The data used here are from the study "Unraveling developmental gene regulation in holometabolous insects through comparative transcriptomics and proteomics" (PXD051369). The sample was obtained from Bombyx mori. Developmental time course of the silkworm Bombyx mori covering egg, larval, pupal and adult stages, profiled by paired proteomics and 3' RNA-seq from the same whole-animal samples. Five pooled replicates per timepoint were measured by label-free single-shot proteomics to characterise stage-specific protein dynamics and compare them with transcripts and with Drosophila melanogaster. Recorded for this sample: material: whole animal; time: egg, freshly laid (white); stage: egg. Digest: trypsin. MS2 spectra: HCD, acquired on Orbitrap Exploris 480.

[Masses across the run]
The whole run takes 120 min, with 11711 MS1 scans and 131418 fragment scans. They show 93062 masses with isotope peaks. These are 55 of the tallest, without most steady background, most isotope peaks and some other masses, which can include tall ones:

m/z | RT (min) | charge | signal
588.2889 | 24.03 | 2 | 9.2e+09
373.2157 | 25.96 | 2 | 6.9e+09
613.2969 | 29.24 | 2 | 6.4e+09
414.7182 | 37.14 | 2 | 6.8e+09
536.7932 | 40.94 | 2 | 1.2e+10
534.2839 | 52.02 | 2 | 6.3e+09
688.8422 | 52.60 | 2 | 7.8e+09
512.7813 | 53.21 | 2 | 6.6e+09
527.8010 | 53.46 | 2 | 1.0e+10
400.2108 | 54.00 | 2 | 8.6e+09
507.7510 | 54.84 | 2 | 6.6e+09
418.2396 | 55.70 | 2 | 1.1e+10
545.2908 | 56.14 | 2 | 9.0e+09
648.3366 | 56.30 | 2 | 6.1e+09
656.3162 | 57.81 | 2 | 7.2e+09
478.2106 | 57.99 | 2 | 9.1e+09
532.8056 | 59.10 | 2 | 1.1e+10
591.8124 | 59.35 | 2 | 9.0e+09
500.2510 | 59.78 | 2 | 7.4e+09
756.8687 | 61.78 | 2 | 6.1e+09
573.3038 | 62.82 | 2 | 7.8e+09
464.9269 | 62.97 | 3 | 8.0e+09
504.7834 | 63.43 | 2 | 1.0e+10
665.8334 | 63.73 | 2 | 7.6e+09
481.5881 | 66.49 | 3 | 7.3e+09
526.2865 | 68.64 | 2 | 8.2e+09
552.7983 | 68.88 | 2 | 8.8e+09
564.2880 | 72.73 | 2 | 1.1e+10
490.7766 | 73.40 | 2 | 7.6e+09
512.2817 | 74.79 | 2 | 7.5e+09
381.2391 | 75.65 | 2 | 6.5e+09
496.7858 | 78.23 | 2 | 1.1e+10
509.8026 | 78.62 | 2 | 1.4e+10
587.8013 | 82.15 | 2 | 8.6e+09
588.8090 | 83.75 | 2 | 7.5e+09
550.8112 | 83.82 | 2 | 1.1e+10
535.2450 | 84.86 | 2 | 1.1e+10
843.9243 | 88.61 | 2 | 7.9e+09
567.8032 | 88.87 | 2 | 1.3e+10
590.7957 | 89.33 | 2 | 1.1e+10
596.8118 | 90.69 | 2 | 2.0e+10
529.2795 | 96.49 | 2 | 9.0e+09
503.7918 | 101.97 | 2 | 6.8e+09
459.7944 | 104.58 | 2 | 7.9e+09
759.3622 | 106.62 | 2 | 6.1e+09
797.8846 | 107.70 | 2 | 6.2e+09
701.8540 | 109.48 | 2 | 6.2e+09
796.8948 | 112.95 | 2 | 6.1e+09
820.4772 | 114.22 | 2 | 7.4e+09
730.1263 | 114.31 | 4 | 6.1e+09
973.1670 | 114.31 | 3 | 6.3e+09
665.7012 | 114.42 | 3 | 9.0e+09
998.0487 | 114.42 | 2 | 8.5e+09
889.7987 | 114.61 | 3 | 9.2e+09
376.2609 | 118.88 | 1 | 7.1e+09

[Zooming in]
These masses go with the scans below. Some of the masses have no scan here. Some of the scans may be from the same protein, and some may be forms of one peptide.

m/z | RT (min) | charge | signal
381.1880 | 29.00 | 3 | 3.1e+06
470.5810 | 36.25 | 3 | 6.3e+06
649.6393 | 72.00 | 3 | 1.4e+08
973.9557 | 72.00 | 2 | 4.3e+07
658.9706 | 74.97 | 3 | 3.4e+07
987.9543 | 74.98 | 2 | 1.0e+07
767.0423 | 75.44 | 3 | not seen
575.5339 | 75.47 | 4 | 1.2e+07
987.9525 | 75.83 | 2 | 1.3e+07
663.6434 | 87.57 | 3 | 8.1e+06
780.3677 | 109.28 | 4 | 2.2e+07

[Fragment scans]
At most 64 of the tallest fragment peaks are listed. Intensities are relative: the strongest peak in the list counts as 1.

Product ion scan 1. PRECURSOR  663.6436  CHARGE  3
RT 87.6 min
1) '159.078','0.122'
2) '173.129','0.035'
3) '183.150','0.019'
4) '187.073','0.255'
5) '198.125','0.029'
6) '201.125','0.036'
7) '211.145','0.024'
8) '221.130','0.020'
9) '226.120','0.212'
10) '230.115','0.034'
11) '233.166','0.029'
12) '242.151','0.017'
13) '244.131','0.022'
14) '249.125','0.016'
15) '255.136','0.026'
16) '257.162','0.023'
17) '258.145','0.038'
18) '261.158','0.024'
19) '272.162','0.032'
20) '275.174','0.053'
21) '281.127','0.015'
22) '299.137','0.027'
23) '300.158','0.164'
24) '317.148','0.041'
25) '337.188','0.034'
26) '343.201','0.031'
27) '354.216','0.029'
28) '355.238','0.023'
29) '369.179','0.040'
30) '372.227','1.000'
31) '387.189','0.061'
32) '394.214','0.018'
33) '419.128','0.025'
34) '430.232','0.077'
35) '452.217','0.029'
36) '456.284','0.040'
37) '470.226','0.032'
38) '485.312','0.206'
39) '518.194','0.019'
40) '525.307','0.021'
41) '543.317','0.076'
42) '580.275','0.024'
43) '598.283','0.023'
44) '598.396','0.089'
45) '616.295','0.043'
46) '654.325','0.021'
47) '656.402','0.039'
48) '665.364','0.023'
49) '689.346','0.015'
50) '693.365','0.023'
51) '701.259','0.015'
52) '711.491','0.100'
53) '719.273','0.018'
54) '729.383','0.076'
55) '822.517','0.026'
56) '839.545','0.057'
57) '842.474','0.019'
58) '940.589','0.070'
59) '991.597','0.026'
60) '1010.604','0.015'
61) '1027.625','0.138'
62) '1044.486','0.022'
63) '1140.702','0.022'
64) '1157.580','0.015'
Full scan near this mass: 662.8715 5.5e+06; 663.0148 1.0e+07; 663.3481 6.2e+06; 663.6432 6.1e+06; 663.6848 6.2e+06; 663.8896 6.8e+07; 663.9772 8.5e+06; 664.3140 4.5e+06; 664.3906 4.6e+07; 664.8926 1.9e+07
Peak assignments:
y(2)-18	258.145
b(3)	419.128
b(4)	518.194
y(6)	654.325
b(6)-18	701.259
b(6)	719.273
y(9)	1044.486
y(10)	1157.580
Match: (+42.01)-C(+57.02)TDVNSIIFENPHSGEK
Chance of being right: 35%
Other possibilities: something else, probability 65%

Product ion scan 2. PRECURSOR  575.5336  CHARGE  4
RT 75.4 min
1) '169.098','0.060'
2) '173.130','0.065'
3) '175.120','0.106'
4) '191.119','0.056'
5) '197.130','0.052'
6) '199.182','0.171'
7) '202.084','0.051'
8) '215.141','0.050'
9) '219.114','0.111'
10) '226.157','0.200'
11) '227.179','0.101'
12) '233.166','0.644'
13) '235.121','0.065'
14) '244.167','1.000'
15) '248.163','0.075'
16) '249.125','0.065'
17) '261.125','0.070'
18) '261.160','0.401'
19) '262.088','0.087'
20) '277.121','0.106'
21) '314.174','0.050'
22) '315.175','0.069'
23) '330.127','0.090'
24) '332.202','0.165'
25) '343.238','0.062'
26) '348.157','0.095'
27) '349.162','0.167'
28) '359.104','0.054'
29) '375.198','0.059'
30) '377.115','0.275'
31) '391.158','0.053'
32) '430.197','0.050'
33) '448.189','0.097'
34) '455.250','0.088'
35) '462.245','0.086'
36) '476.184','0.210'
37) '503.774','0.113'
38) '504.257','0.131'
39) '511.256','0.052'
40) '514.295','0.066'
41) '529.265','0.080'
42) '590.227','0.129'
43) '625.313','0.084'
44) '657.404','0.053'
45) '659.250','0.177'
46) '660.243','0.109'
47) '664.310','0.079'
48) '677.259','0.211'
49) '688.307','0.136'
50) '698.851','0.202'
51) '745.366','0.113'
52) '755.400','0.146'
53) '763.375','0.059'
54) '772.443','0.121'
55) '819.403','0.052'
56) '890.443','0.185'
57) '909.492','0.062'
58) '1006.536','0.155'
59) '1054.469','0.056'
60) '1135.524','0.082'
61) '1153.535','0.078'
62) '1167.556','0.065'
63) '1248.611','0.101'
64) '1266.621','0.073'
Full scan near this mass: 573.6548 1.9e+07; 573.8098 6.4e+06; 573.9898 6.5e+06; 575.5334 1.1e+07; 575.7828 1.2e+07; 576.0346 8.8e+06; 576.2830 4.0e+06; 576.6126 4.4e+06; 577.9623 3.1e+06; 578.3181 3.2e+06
Peak assignments:
y(2)-18	226.157
y(2)	244.167
b(2)	262.088
y(3)	343.238
internal-NPH	349.162
b(3)-18	359.104
b(3)	377.115
internal-TDVN	430.197
a(4)	448.189
y(8)^2	455.250
b(4)	476.184
y(9)^2	503.774
b(5)	590.227
y(11)^2	625.313
y(6)	657.404
b(6)-18	659.250
b(6)-17	660.243
internal-PHS(+27.99)GEK	664.310
b(6)	677.259
y(12)^2	698.851
y(13)^2	755.400
y(8)	909.492
y(9)	1006.536
Match: C(+57.02)TDVNSIIFENPHS(+27.99)GEKVPK
Chance of being right: 55%
Other possibilities: C(+57.02)TDVNSIIFENPHSGEK(+27.99)VPK, probability 30%
The site of the modification is ambiguous.

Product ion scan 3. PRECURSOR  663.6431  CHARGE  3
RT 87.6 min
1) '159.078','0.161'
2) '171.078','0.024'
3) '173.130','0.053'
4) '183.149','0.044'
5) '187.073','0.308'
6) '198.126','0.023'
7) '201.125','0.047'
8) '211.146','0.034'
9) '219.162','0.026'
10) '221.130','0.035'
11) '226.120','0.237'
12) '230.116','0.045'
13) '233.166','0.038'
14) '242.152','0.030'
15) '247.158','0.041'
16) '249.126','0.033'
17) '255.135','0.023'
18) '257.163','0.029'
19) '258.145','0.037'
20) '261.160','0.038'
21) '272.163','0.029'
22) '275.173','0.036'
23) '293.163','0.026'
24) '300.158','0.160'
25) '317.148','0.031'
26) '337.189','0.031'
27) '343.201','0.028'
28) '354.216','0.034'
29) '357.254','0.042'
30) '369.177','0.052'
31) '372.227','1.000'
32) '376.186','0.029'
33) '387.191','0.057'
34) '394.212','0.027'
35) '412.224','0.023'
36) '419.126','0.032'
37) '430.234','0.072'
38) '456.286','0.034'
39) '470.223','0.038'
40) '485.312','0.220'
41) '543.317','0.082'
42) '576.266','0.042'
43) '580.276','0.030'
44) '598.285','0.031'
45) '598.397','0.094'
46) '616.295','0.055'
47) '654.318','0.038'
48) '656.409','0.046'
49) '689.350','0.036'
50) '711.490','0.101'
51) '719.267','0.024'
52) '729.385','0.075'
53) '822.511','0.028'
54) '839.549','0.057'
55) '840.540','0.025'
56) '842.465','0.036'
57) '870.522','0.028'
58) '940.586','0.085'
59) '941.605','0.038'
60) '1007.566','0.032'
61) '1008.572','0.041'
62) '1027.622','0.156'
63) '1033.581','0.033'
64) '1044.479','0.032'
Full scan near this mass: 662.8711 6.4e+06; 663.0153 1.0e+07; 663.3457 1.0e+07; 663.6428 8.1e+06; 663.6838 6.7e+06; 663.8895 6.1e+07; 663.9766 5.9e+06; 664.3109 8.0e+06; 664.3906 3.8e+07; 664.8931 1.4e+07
Peak assignments:
y(2)-18	258.145
b(3)	419.126
y(6)	654.318
b(6)	719.267
y(9)	1044.479
Match: (+42.01)-C(+57.02)TDVNSIIFENPHSGEK
Chance of being right: 35%
Other possibilities: something else, probability 65%

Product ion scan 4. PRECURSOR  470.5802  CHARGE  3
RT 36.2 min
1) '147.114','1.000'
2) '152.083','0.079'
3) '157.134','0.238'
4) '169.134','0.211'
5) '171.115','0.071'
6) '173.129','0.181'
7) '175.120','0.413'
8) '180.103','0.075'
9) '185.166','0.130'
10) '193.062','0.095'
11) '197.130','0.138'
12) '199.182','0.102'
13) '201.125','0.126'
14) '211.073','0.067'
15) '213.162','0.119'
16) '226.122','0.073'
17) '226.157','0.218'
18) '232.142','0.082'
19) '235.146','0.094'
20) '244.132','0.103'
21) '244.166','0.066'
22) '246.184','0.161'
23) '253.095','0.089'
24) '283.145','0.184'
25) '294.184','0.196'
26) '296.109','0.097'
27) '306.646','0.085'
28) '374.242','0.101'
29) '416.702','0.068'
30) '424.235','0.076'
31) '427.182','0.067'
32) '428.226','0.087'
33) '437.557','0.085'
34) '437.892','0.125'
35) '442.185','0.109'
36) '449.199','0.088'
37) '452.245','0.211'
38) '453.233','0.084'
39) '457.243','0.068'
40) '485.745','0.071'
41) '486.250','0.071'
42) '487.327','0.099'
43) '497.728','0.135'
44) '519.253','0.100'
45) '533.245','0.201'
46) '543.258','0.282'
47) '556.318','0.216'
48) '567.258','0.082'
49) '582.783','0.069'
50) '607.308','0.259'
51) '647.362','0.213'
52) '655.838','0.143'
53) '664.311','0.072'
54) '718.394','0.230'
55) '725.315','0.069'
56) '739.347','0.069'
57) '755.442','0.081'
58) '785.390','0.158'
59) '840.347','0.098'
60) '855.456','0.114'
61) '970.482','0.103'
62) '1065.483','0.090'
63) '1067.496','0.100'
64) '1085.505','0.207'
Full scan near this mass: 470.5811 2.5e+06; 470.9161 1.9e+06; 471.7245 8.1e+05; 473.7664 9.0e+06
Peak assignments:
y(1)	147.114
a(2)	169.134
internal-LG	171.115
b(2)	197.130
internal-PK	226.157
internal-KN(+0.98)	244.132
y(5)^2	244.166
y(2)	246.184
internal-DH	253.095
y(4)	374.242
y(8)^2	428.226
y(12)^3	437.557
y(12)^3 M+1	437.892
y(9)^2	485.745
y(9)^2 M+1	486.250
y(5)	487.327
y(10)^2	543.258
b(11)^2	582.783
y(11)^2	607.308
y(6)	647.362
y(12)^2	655.838
internal-PKN(+0.98)DHA	664.311
y(7)	718.394
y(8)	855.456
y(9)	970.482
y(10)-18	1067.496
y(10)	1085.505
Match: VPKN(+0.98)DHAC(+57.02)LGAVK
Chance of being right: 99%

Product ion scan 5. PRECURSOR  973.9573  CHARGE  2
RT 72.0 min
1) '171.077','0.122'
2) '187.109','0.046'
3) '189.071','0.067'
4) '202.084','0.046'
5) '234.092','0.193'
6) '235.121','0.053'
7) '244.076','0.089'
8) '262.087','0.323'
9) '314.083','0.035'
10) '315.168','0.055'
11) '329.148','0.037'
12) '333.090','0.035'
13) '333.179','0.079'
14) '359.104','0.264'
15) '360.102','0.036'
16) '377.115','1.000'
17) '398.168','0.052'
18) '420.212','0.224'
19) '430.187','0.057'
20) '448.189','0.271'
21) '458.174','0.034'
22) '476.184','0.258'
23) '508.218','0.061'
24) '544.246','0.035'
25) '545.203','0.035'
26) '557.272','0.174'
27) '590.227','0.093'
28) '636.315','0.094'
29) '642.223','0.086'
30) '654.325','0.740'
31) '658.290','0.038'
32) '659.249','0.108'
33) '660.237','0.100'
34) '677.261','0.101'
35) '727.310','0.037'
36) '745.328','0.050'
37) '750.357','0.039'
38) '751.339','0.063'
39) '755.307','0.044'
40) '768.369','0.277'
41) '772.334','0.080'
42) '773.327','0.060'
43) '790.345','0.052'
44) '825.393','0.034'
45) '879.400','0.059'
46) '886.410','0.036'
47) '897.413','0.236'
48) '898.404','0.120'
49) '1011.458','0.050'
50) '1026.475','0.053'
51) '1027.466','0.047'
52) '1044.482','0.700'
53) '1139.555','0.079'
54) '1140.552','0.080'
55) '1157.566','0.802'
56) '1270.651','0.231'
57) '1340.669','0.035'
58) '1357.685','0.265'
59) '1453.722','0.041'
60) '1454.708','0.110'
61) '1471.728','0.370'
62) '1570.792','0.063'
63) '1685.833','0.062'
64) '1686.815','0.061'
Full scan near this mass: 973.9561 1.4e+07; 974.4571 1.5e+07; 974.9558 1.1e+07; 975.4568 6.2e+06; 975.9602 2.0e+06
Peak assignments:
internal-NS	202.084
a(2)	234.092
internal-PH	235.121
b(2)-18	244.076
b(2)	262.087
y(3)-18	315.168
internal-DVN	329.148
y(3)	333.179
b(3)-18	359.104
b(3)	377.115
y(4)	420.212
a(4)	448.189
b(4)-18	458.174
b(4)	476.184
internal-PHSGE	508.218
y(5)	557.272
b(5)	590.227
y(6)-18	636.315
y(6)	654.325
b(6)-18	659.249
b(6)-17	660.237
b(6)	677.261
y(7)-18	750.357
y(7)-17	751.339
y(7)	768.369
b(7)-18	772.334
b(7)	790.345
y(8)-18	879.400
b(8)-17	886.410
y(8)	897.413
y(9)-18	1026.475
y(9)	1044.482
y(10)-18	1139.555
y(10)-18 M+1	1140.552
y(10)	1157.566
y(11)	1270.651
y(12)-17	1340.669
y(12)	1357.685
y(13)-18	1453.722
y(13)-17	1454.708
y(13)	1471.728
y(14)	1570.792
y(15)	1685.833
Match: C(+57.02)TDVNSIIFENPHSGEK
Chance of being right: 99%

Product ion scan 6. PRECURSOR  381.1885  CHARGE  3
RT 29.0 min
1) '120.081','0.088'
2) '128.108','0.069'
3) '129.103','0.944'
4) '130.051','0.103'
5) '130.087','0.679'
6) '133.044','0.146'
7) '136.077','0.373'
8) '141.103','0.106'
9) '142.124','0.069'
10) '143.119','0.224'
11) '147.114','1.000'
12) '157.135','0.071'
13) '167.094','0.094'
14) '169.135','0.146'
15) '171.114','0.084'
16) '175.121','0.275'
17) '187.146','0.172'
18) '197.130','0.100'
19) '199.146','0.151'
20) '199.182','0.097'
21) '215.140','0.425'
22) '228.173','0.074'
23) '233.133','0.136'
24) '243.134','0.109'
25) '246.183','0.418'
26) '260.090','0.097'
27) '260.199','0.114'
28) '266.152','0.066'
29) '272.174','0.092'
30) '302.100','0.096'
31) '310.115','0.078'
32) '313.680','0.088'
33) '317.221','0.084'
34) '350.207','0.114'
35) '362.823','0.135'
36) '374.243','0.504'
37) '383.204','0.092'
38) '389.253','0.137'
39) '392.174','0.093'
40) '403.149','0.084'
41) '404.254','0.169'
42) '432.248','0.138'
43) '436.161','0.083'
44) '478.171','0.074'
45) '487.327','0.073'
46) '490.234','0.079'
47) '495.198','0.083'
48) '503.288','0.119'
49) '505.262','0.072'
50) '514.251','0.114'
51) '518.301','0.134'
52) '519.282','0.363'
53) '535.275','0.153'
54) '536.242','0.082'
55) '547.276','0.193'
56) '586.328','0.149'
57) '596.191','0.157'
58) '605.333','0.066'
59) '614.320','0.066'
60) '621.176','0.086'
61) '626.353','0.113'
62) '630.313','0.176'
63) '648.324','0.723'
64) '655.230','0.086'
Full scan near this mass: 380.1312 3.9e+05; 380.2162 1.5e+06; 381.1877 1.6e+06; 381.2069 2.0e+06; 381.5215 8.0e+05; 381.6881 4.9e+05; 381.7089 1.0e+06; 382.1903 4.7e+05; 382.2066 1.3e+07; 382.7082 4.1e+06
Peak assignments:
y(1)-18	129.103
y(1)-17	130.087
imm C(cam)	133.044
y(1)	147.114
y(2)-18	228.173
y(2)	246.183
y(3)	317.221
y(4)	374.243
b(4)-17	478.171
y(5)	487.327
b(4)	495.198
b(5)	655.230
Match: NDH(+57.02)AC(+57.02)LGAVK
Chance of being right: 50%
Other possibilities: (+57.02)-NDHAC(+57.02)LGAVK, probability 15%; ND(+57.02)HAC(+57.02)LGAVK, probability 10%; something else, probability 25%
The site of the modification is ambiguous.

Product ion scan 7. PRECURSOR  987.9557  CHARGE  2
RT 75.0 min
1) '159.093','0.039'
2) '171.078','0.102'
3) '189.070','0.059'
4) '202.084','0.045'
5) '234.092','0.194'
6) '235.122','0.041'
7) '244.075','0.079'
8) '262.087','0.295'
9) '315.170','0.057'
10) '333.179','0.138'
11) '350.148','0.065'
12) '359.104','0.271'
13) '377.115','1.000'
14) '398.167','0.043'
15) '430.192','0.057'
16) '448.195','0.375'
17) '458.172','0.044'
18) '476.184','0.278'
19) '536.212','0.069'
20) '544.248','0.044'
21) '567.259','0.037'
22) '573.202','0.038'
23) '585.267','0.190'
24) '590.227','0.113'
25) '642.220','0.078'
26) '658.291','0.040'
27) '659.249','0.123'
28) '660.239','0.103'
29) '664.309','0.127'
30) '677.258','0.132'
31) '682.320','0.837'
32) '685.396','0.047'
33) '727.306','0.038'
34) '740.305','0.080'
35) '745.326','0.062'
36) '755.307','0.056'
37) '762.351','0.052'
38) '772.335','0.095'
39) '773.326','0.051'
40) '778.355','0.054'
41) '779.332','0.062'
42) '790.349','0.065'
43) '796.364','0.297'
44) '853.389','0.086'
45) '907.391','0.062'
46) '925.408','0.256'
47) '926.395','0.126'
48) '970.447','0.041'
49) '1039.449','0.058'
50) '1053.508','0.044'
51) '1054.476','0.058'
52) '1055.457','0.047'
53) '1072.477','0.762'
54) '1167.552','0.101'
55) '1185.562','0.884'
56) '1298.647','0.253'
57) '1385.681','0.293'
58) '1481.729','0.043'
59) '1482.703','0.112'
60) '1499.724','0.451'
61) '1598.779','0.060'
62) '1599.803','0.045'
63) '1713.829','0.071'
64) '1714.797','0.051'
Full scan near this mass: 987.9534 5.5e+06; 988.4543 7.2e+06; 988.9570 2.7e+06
Compared with scan 5, the neutral mass is about 28.00 Da heavier. Recurring here: that scan's b(2), b(3), b(4), b(5), b(6), b(7) and y(3). Shifted by that mass: that scan's y(5) to 585.267, y(6) to 682.320, y(7) to 796.364, y(8) to 925.408, y(9) to 1072.477.
Peak assignments:
internal-NS	202.084
a(2)	234.092
internal-PH	235.122
b(2)-18	244.075
b(2)	262.087
y(3)-18	315.170
y(3)	333.179
internal-PHS(+27.99)	350.148
b(3)-18	359.104
b(3)	377.115
y(4)-18	430.192
b(4)-18	458.172
b(4)	476.184
internal-PHS(+27.99)GE	536.212
y(5)-18	567.259
b(5)-17	573.202
y(5)	585.267
b(5)	590.227
b(6)-18	659.249
b(6)-17	660.239
y(6)-18	664.309
b(6)	677.258
y(6)	682.320
a(7)	762.351
b(7)-18	772.335
b(7)-17	773.326
y(7)-18	778.355
y(7)-17	779.332
b(7)	790.349
y(7)	796.364
y(8)-18	907.391
y(8)	925.408
y(9)-18	1054.476
y(9)-17	1055.457
y(9)	1072.477
y(10)-18	1167.552
y(10)	1185.562
y(11)	1298.647
y(12)	1385.681
y(13)-17	1482.703
y(13)	1499.724
y(14)	1598.779
y(15)	1713.829
Match: C(+57.02)TDVNSIIFENPHS(+27.99)GEK
Chance of being right: 90%

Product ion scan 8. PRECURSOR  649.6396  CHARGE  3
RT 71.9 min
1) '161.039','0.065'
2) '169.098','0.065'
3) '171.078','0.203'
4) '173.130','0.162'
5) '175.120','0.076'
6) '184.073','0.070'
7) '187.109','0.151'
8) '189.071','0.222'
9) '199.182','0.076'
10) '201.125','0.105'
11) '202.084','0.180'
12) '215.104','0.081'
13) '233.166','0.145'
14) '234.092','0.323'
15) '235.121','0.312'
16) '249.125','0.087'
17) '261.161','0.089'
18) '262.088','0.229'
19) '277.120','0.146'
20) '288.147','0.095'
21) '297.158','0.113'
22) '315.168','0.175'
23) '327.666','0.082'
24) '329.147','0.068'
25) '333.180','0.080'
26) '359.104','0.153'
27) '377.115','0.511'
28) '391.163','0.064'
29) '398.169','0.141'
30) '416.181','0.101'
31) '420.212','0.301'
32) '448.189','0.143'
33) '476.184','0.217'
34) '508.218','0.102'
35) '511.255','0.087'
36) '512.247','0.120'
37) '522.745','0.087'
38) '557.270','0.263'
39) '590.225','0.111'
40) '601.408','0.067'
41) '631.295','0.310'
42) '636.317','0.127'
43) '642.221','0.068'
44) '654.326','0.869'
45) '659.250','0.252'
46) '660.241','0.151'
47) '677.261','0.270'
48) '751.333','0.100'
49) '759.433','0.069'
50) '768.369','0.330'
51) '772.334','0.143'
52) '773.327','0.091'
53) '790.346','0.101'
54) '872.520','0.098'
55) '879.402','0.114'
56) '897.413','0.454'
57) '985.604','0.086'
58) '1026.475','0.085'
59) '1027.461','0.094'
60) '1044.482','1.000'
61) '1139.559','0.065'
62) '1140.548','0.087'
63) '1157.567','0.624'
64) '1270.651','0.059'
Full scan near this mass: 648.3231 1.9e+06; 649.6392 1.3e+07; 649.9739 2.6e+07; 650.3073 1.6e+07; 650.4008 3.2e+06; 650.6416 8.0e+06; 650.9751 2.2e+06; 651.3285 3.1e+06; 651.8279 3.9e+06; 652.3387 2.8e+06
The same neutral mass as scan 5, in a different charge state and at about the same time. The peaks in common include that scan's y(4), y(5), y(6), y(7), y(8), y(9), y(10) and y(11).
Peak assignments:
internal-SI-28	173.130
internal-NS-18	184.073
internal-DV-28	187.109
internal-SI	201.125
internal-NS	202.084
internal-DV	215.104
internal-IF-28	233.166
a(2)	234.092
internal-PH	235.121
internal-FE-28	249.125
internal-IF	261.161
b(2)	262.088
internal-FE	277.120
y(3)-18	315.168
y(6)^2	327.666
internal-DVN	329.147
y(3)	333.180
b(3)-18	359.104
b(3)	377.115
internal-FEN	391.163
internal-DVNS	416.181
y(4)	420.212
a(4)	448.189
b(4)	476.184
internal-PHSGE	508.218
y(9)^2	522.745
y(5)	557.270
b(5)	590.225
y(6)-18	636.317
y(6)	654.326
b(6)-18	659.250
b(6)	677.261
y(7)	768.369
b(7)-18	772.334
b(7)	790.346
y(8)-18	879.402
y(8)	897.413
y(9)-18	1026.475
y(9)-17	1027.461
y(9)	1044.482
y(10)-18	1139.559
y(10)-17	1140.548
y(10)	1157.567
y(11)	1270.651
Match: C(+57.02)TDVNSIIFENPHSGEK
Chance of being right: 99%

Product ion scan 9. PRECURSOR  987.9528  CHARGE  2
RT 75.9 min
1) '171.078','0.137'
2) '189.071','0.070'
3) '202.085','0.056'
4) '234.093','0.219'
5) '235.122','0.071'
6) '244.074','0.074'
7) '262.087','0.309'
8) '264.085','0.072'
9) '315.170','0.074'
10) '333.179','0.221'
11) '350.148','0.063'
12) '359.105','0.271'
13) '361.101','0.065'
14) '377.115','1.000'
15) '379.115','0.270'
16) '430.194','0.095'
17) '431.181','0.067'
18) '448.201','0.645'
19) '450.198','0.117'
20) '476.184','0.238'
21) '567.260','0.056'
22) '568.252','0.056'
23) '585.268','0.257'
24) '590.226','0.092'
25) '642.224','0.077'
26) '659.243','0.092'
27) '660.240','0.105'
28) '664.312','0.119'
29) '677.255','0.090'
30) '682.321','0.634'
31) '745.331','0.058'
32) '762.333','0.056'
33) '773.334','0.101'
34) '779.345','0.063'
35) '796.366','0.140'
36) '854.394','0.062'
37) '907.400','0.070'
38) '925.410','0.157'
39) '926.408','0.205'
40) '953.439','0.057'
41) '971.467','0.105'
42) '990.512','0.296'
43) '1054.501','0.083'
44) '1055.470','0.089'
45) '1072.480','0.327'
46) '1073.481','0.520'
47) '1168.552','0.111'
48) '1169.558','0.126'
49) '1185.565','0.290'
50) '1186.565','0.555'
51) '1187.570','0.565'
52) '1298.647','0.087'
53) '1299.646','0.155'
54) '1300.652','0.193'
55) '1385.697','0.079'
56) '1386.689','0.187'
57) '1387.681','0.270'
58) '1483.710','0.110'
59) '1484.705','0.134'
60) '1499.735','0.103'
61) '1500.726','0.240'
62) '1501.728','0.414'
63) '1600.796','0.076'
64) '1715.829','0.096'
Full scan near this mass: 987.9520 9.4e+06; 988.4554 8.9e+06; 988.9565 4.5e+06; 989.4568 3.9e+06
The same precursor as scan 7. The peaks in common include scan 7's y(5), y(6), y(7), y(8), y(9), y(10), y(11) and y(13).
Peak assignments:
internal-NS	202.085
a(2)	234.093
internal-PH	235.122
b(2)-18	244.074
b(2)	262.087
y(3)-18	315.170
y(3)	333.179
internal-PHS(+27.99)	350.148
b(3)-18	359.105
b(3)	377.115
y(4)-18	430.194
y(4)-17	431.181
y(4)	448.201
b(4)	476.184
y(5)-18	567.260
y(5)	585.268
b(5)	590.226
b(6)-18	659.243
b(6)-17	660.240
y(6)-18	664.312
b(6)	677.255
y(6)	682.321
y(7)-17	779.345
y(7)	796.366
y(8)-18	907.400
y(8)	925.410
y(9)	1072.480
y(10)	1185.565
y(11)	1298.647
y(13)	1499.735
Match: C(+57.02)TDVNSIIFENPHS(+27.99)GEK
Chance of being right: 90%

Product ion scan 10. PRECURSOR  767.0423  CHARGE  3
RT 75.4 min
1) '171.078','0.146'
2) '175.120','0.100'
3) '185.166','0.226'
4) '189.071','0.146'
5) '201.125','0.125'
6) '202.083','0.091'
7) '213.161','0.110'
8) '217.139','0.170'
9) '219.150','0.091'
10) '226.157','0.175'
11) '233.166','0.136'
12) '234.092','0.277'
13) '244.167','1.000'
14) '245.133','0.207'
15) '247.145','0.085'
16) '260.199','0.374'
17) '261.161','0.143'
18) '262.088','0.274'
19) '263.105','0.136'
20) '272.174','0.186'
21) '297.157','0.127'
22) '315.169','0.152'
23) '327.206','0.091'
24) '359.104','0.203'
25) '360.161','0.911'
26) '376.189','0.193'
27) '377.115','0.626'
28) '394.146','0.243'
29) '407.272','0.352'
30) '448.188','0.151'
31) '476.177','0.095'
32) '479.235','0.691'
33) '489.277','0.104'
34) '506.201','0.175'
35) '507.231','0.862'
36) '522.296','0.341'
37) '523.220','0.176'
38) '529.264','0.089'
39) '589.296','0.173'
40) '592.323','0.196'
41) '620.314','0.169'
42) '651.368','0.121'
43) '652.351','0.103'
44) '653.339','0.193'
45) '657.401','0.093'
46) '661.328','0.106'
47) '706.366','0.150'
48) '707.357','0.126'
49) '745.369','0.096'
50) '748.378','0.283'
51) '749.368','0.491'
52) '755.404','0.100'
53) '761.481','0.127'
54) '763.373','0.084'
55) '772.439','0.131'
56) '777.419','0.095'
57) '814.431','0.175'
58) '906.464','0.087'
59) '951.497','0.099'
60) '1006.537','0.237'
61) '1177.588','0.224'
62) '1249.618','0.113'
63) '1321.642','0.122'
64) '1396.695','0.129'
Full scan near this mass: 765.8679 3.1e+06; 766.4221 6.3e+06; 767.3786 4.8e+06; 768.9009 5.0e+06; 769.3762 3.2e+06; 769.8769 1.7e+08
Peak assignments:
y(2)-18	226.157
a(2)	234.092
y(2)	244.167
b(2)	262.088
internal-NSI-18	297.157
internal-NSI	315.169
b(3)-18	359.104
b(3)	377.115
y(6)	657.401
y(7)-17	755.404
y(9)	1006.537
y(11)	1249.618
y(12)	1396.695
Match: C(+57.02)TDVNSIIFENPHS(+27.99)GEKVPK
Chance of being right: 20%
Other possibilities: C(+57.02)TDVNSIIFENPHSGEK(+27.99)VPK, probability 20%; something else, probability 60%
The site of the modification is ambiguous.

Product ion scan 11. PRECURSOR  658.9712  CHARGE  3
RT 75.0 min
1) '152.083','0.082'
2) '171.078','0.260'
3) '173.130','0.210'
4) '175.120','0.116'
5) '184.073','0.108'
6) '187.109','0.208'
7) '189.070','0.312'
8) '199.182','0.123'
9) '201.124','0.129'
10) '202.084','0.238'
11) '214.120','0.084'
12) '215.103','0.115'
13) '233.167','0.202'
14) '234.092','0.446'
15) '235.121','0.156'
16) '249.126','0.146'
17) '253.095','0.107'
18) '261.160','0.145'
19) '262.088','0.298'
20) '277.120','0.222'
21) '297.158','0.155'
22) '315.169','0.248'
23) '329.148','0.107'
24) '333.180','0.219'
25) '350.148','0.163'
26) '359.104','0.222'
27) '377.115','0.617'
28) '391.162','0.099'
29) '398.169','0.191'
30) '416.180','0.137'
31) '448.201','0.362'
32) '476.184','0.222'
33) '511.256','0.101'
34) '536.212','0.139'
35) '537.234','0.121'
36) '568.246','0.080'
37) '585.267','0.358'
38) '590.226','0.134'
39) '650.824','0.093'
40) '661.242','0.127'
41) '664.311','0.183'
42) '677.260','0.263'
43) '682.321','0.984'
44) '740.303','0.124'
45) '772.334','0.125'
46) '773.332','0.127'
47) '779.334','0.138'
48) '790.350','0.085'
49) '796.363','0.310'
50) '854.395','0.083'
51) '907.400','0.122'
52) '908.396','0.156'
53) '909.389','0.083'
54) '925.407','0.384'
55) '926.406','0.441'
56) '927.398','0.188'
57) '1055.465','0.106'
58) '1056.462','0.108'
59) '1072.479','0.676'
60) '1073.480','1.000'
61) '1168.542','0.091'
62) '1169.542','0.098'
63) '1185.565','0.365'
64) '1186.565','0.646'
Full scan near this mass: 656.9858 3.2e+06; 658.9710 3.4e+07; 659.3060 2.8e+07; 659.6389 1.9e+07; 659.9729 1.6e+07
Peak assignments:
internal-SI-28	173.130
internal-NS-18	184.073
internal-DV-28	187.109
internal-SI	201.124
internal-NS	202.084
internal-VN	214.120
internal-DV	215.103
internal-IF-28	233.167
a(2)	234.092
internal-PH	235.121
internal-FE-28	249.126
internal-IF	261.160
b(2)	262.088
internal-FE	277.120
internal-NSI-18	297.158
internal-NSI	315.169
internal-DVN	329.148
b(3)-18	359.104
b(3)	377.115
internal-FEN	391.162
internal-DVNS	416.180
b(4)	476.184
y(5)-17	568.246
y(5)	585.267
b(5)	590.226
y(6)-18	664.311
b(6)	677.260
y(6)	682.321
b(7)-18	772.334
y(7)-17	779.334
b(7)	790.350
y(7)	796.363
y(8)-18	907.400
y(8)	925.407
y(8) M+1	926.406
y(9)	1072.479
y(10)-17	1168.542
y(10)-17 M+1	1169.542
y(10)	1185.565
Match: C(+57.02)TDVNSIIFENPHSGEK(+27.99)
Chance of being right: 45%
Other possibilities: C(+57.02)TDVNSIIFENPHS(+27.99)GEK, probability 45%
The site of the modification is ambiguous.

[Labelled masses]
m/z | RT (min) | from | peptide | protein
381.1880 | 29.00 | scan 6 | NDH(+57.02)AC(+57.02)LGAVK (only a guess) | Apolipophorins (A0A8R2AKU9), if the peptide is right
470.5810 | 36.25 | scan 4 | VPKN(+0.98)DHAC(+57.02)LGAVK | Apolipophorins (A0A8R2AKU9)
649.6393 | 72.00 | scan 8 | C(+57.02)TDVNSIIFENPHSGEK | Apolipophorins (A0A8R2AKU9)
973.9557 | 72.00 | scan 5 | C(+57.02)TDVNSIIFENPHSGEK | Apolipophorins (A0A8R2AKU9)
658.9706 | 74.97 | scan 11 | C(+57.02)TDVNSIIFENPHSGEK(+27.99) (site uncertain) | Apolipophorins (A0A8R2AKU9)
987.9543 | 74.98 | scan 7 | C(+57.02)TDVNSIIFENPHS(+27.99)GEK | Apolipophorins (A0A8R2AKU9)
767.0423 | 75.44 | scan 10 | C(+57.02)TDVNSIIFENPHS(+27.99)GEKVPK (only a guess) | Apolipophorins (A0A8R2AKU9), if the peptide is right
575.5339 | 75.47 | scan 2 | C(+57.02)TDVNSIIFENPHS(+27.99)GEKVPK (site uncertain) | Apolipophorins (A0A8R2AKU9)
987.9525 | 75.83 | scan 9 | C(+57.02)TDVNSIIFENPHS(+27.99)GEK | Apolipophorins (A0A8R2AKU9)
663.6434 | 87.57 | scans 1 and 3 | (+42.01)-C(+57.02)TDVNSIIFENPHSGEK (only a guess) | Apolipophorins (A0A8R2AKU9), if the peptide is right
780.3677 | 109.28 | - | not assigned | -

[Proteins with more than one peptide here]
- Scans 2, 4, 5, 7, 8, 9 and 11: 3 peptides of Apolipophorins (A0A8R2AKU9). These scans cover residues 270-299 of its 3314 residues. Scans 1, 3, 6 and 10 may belong here too.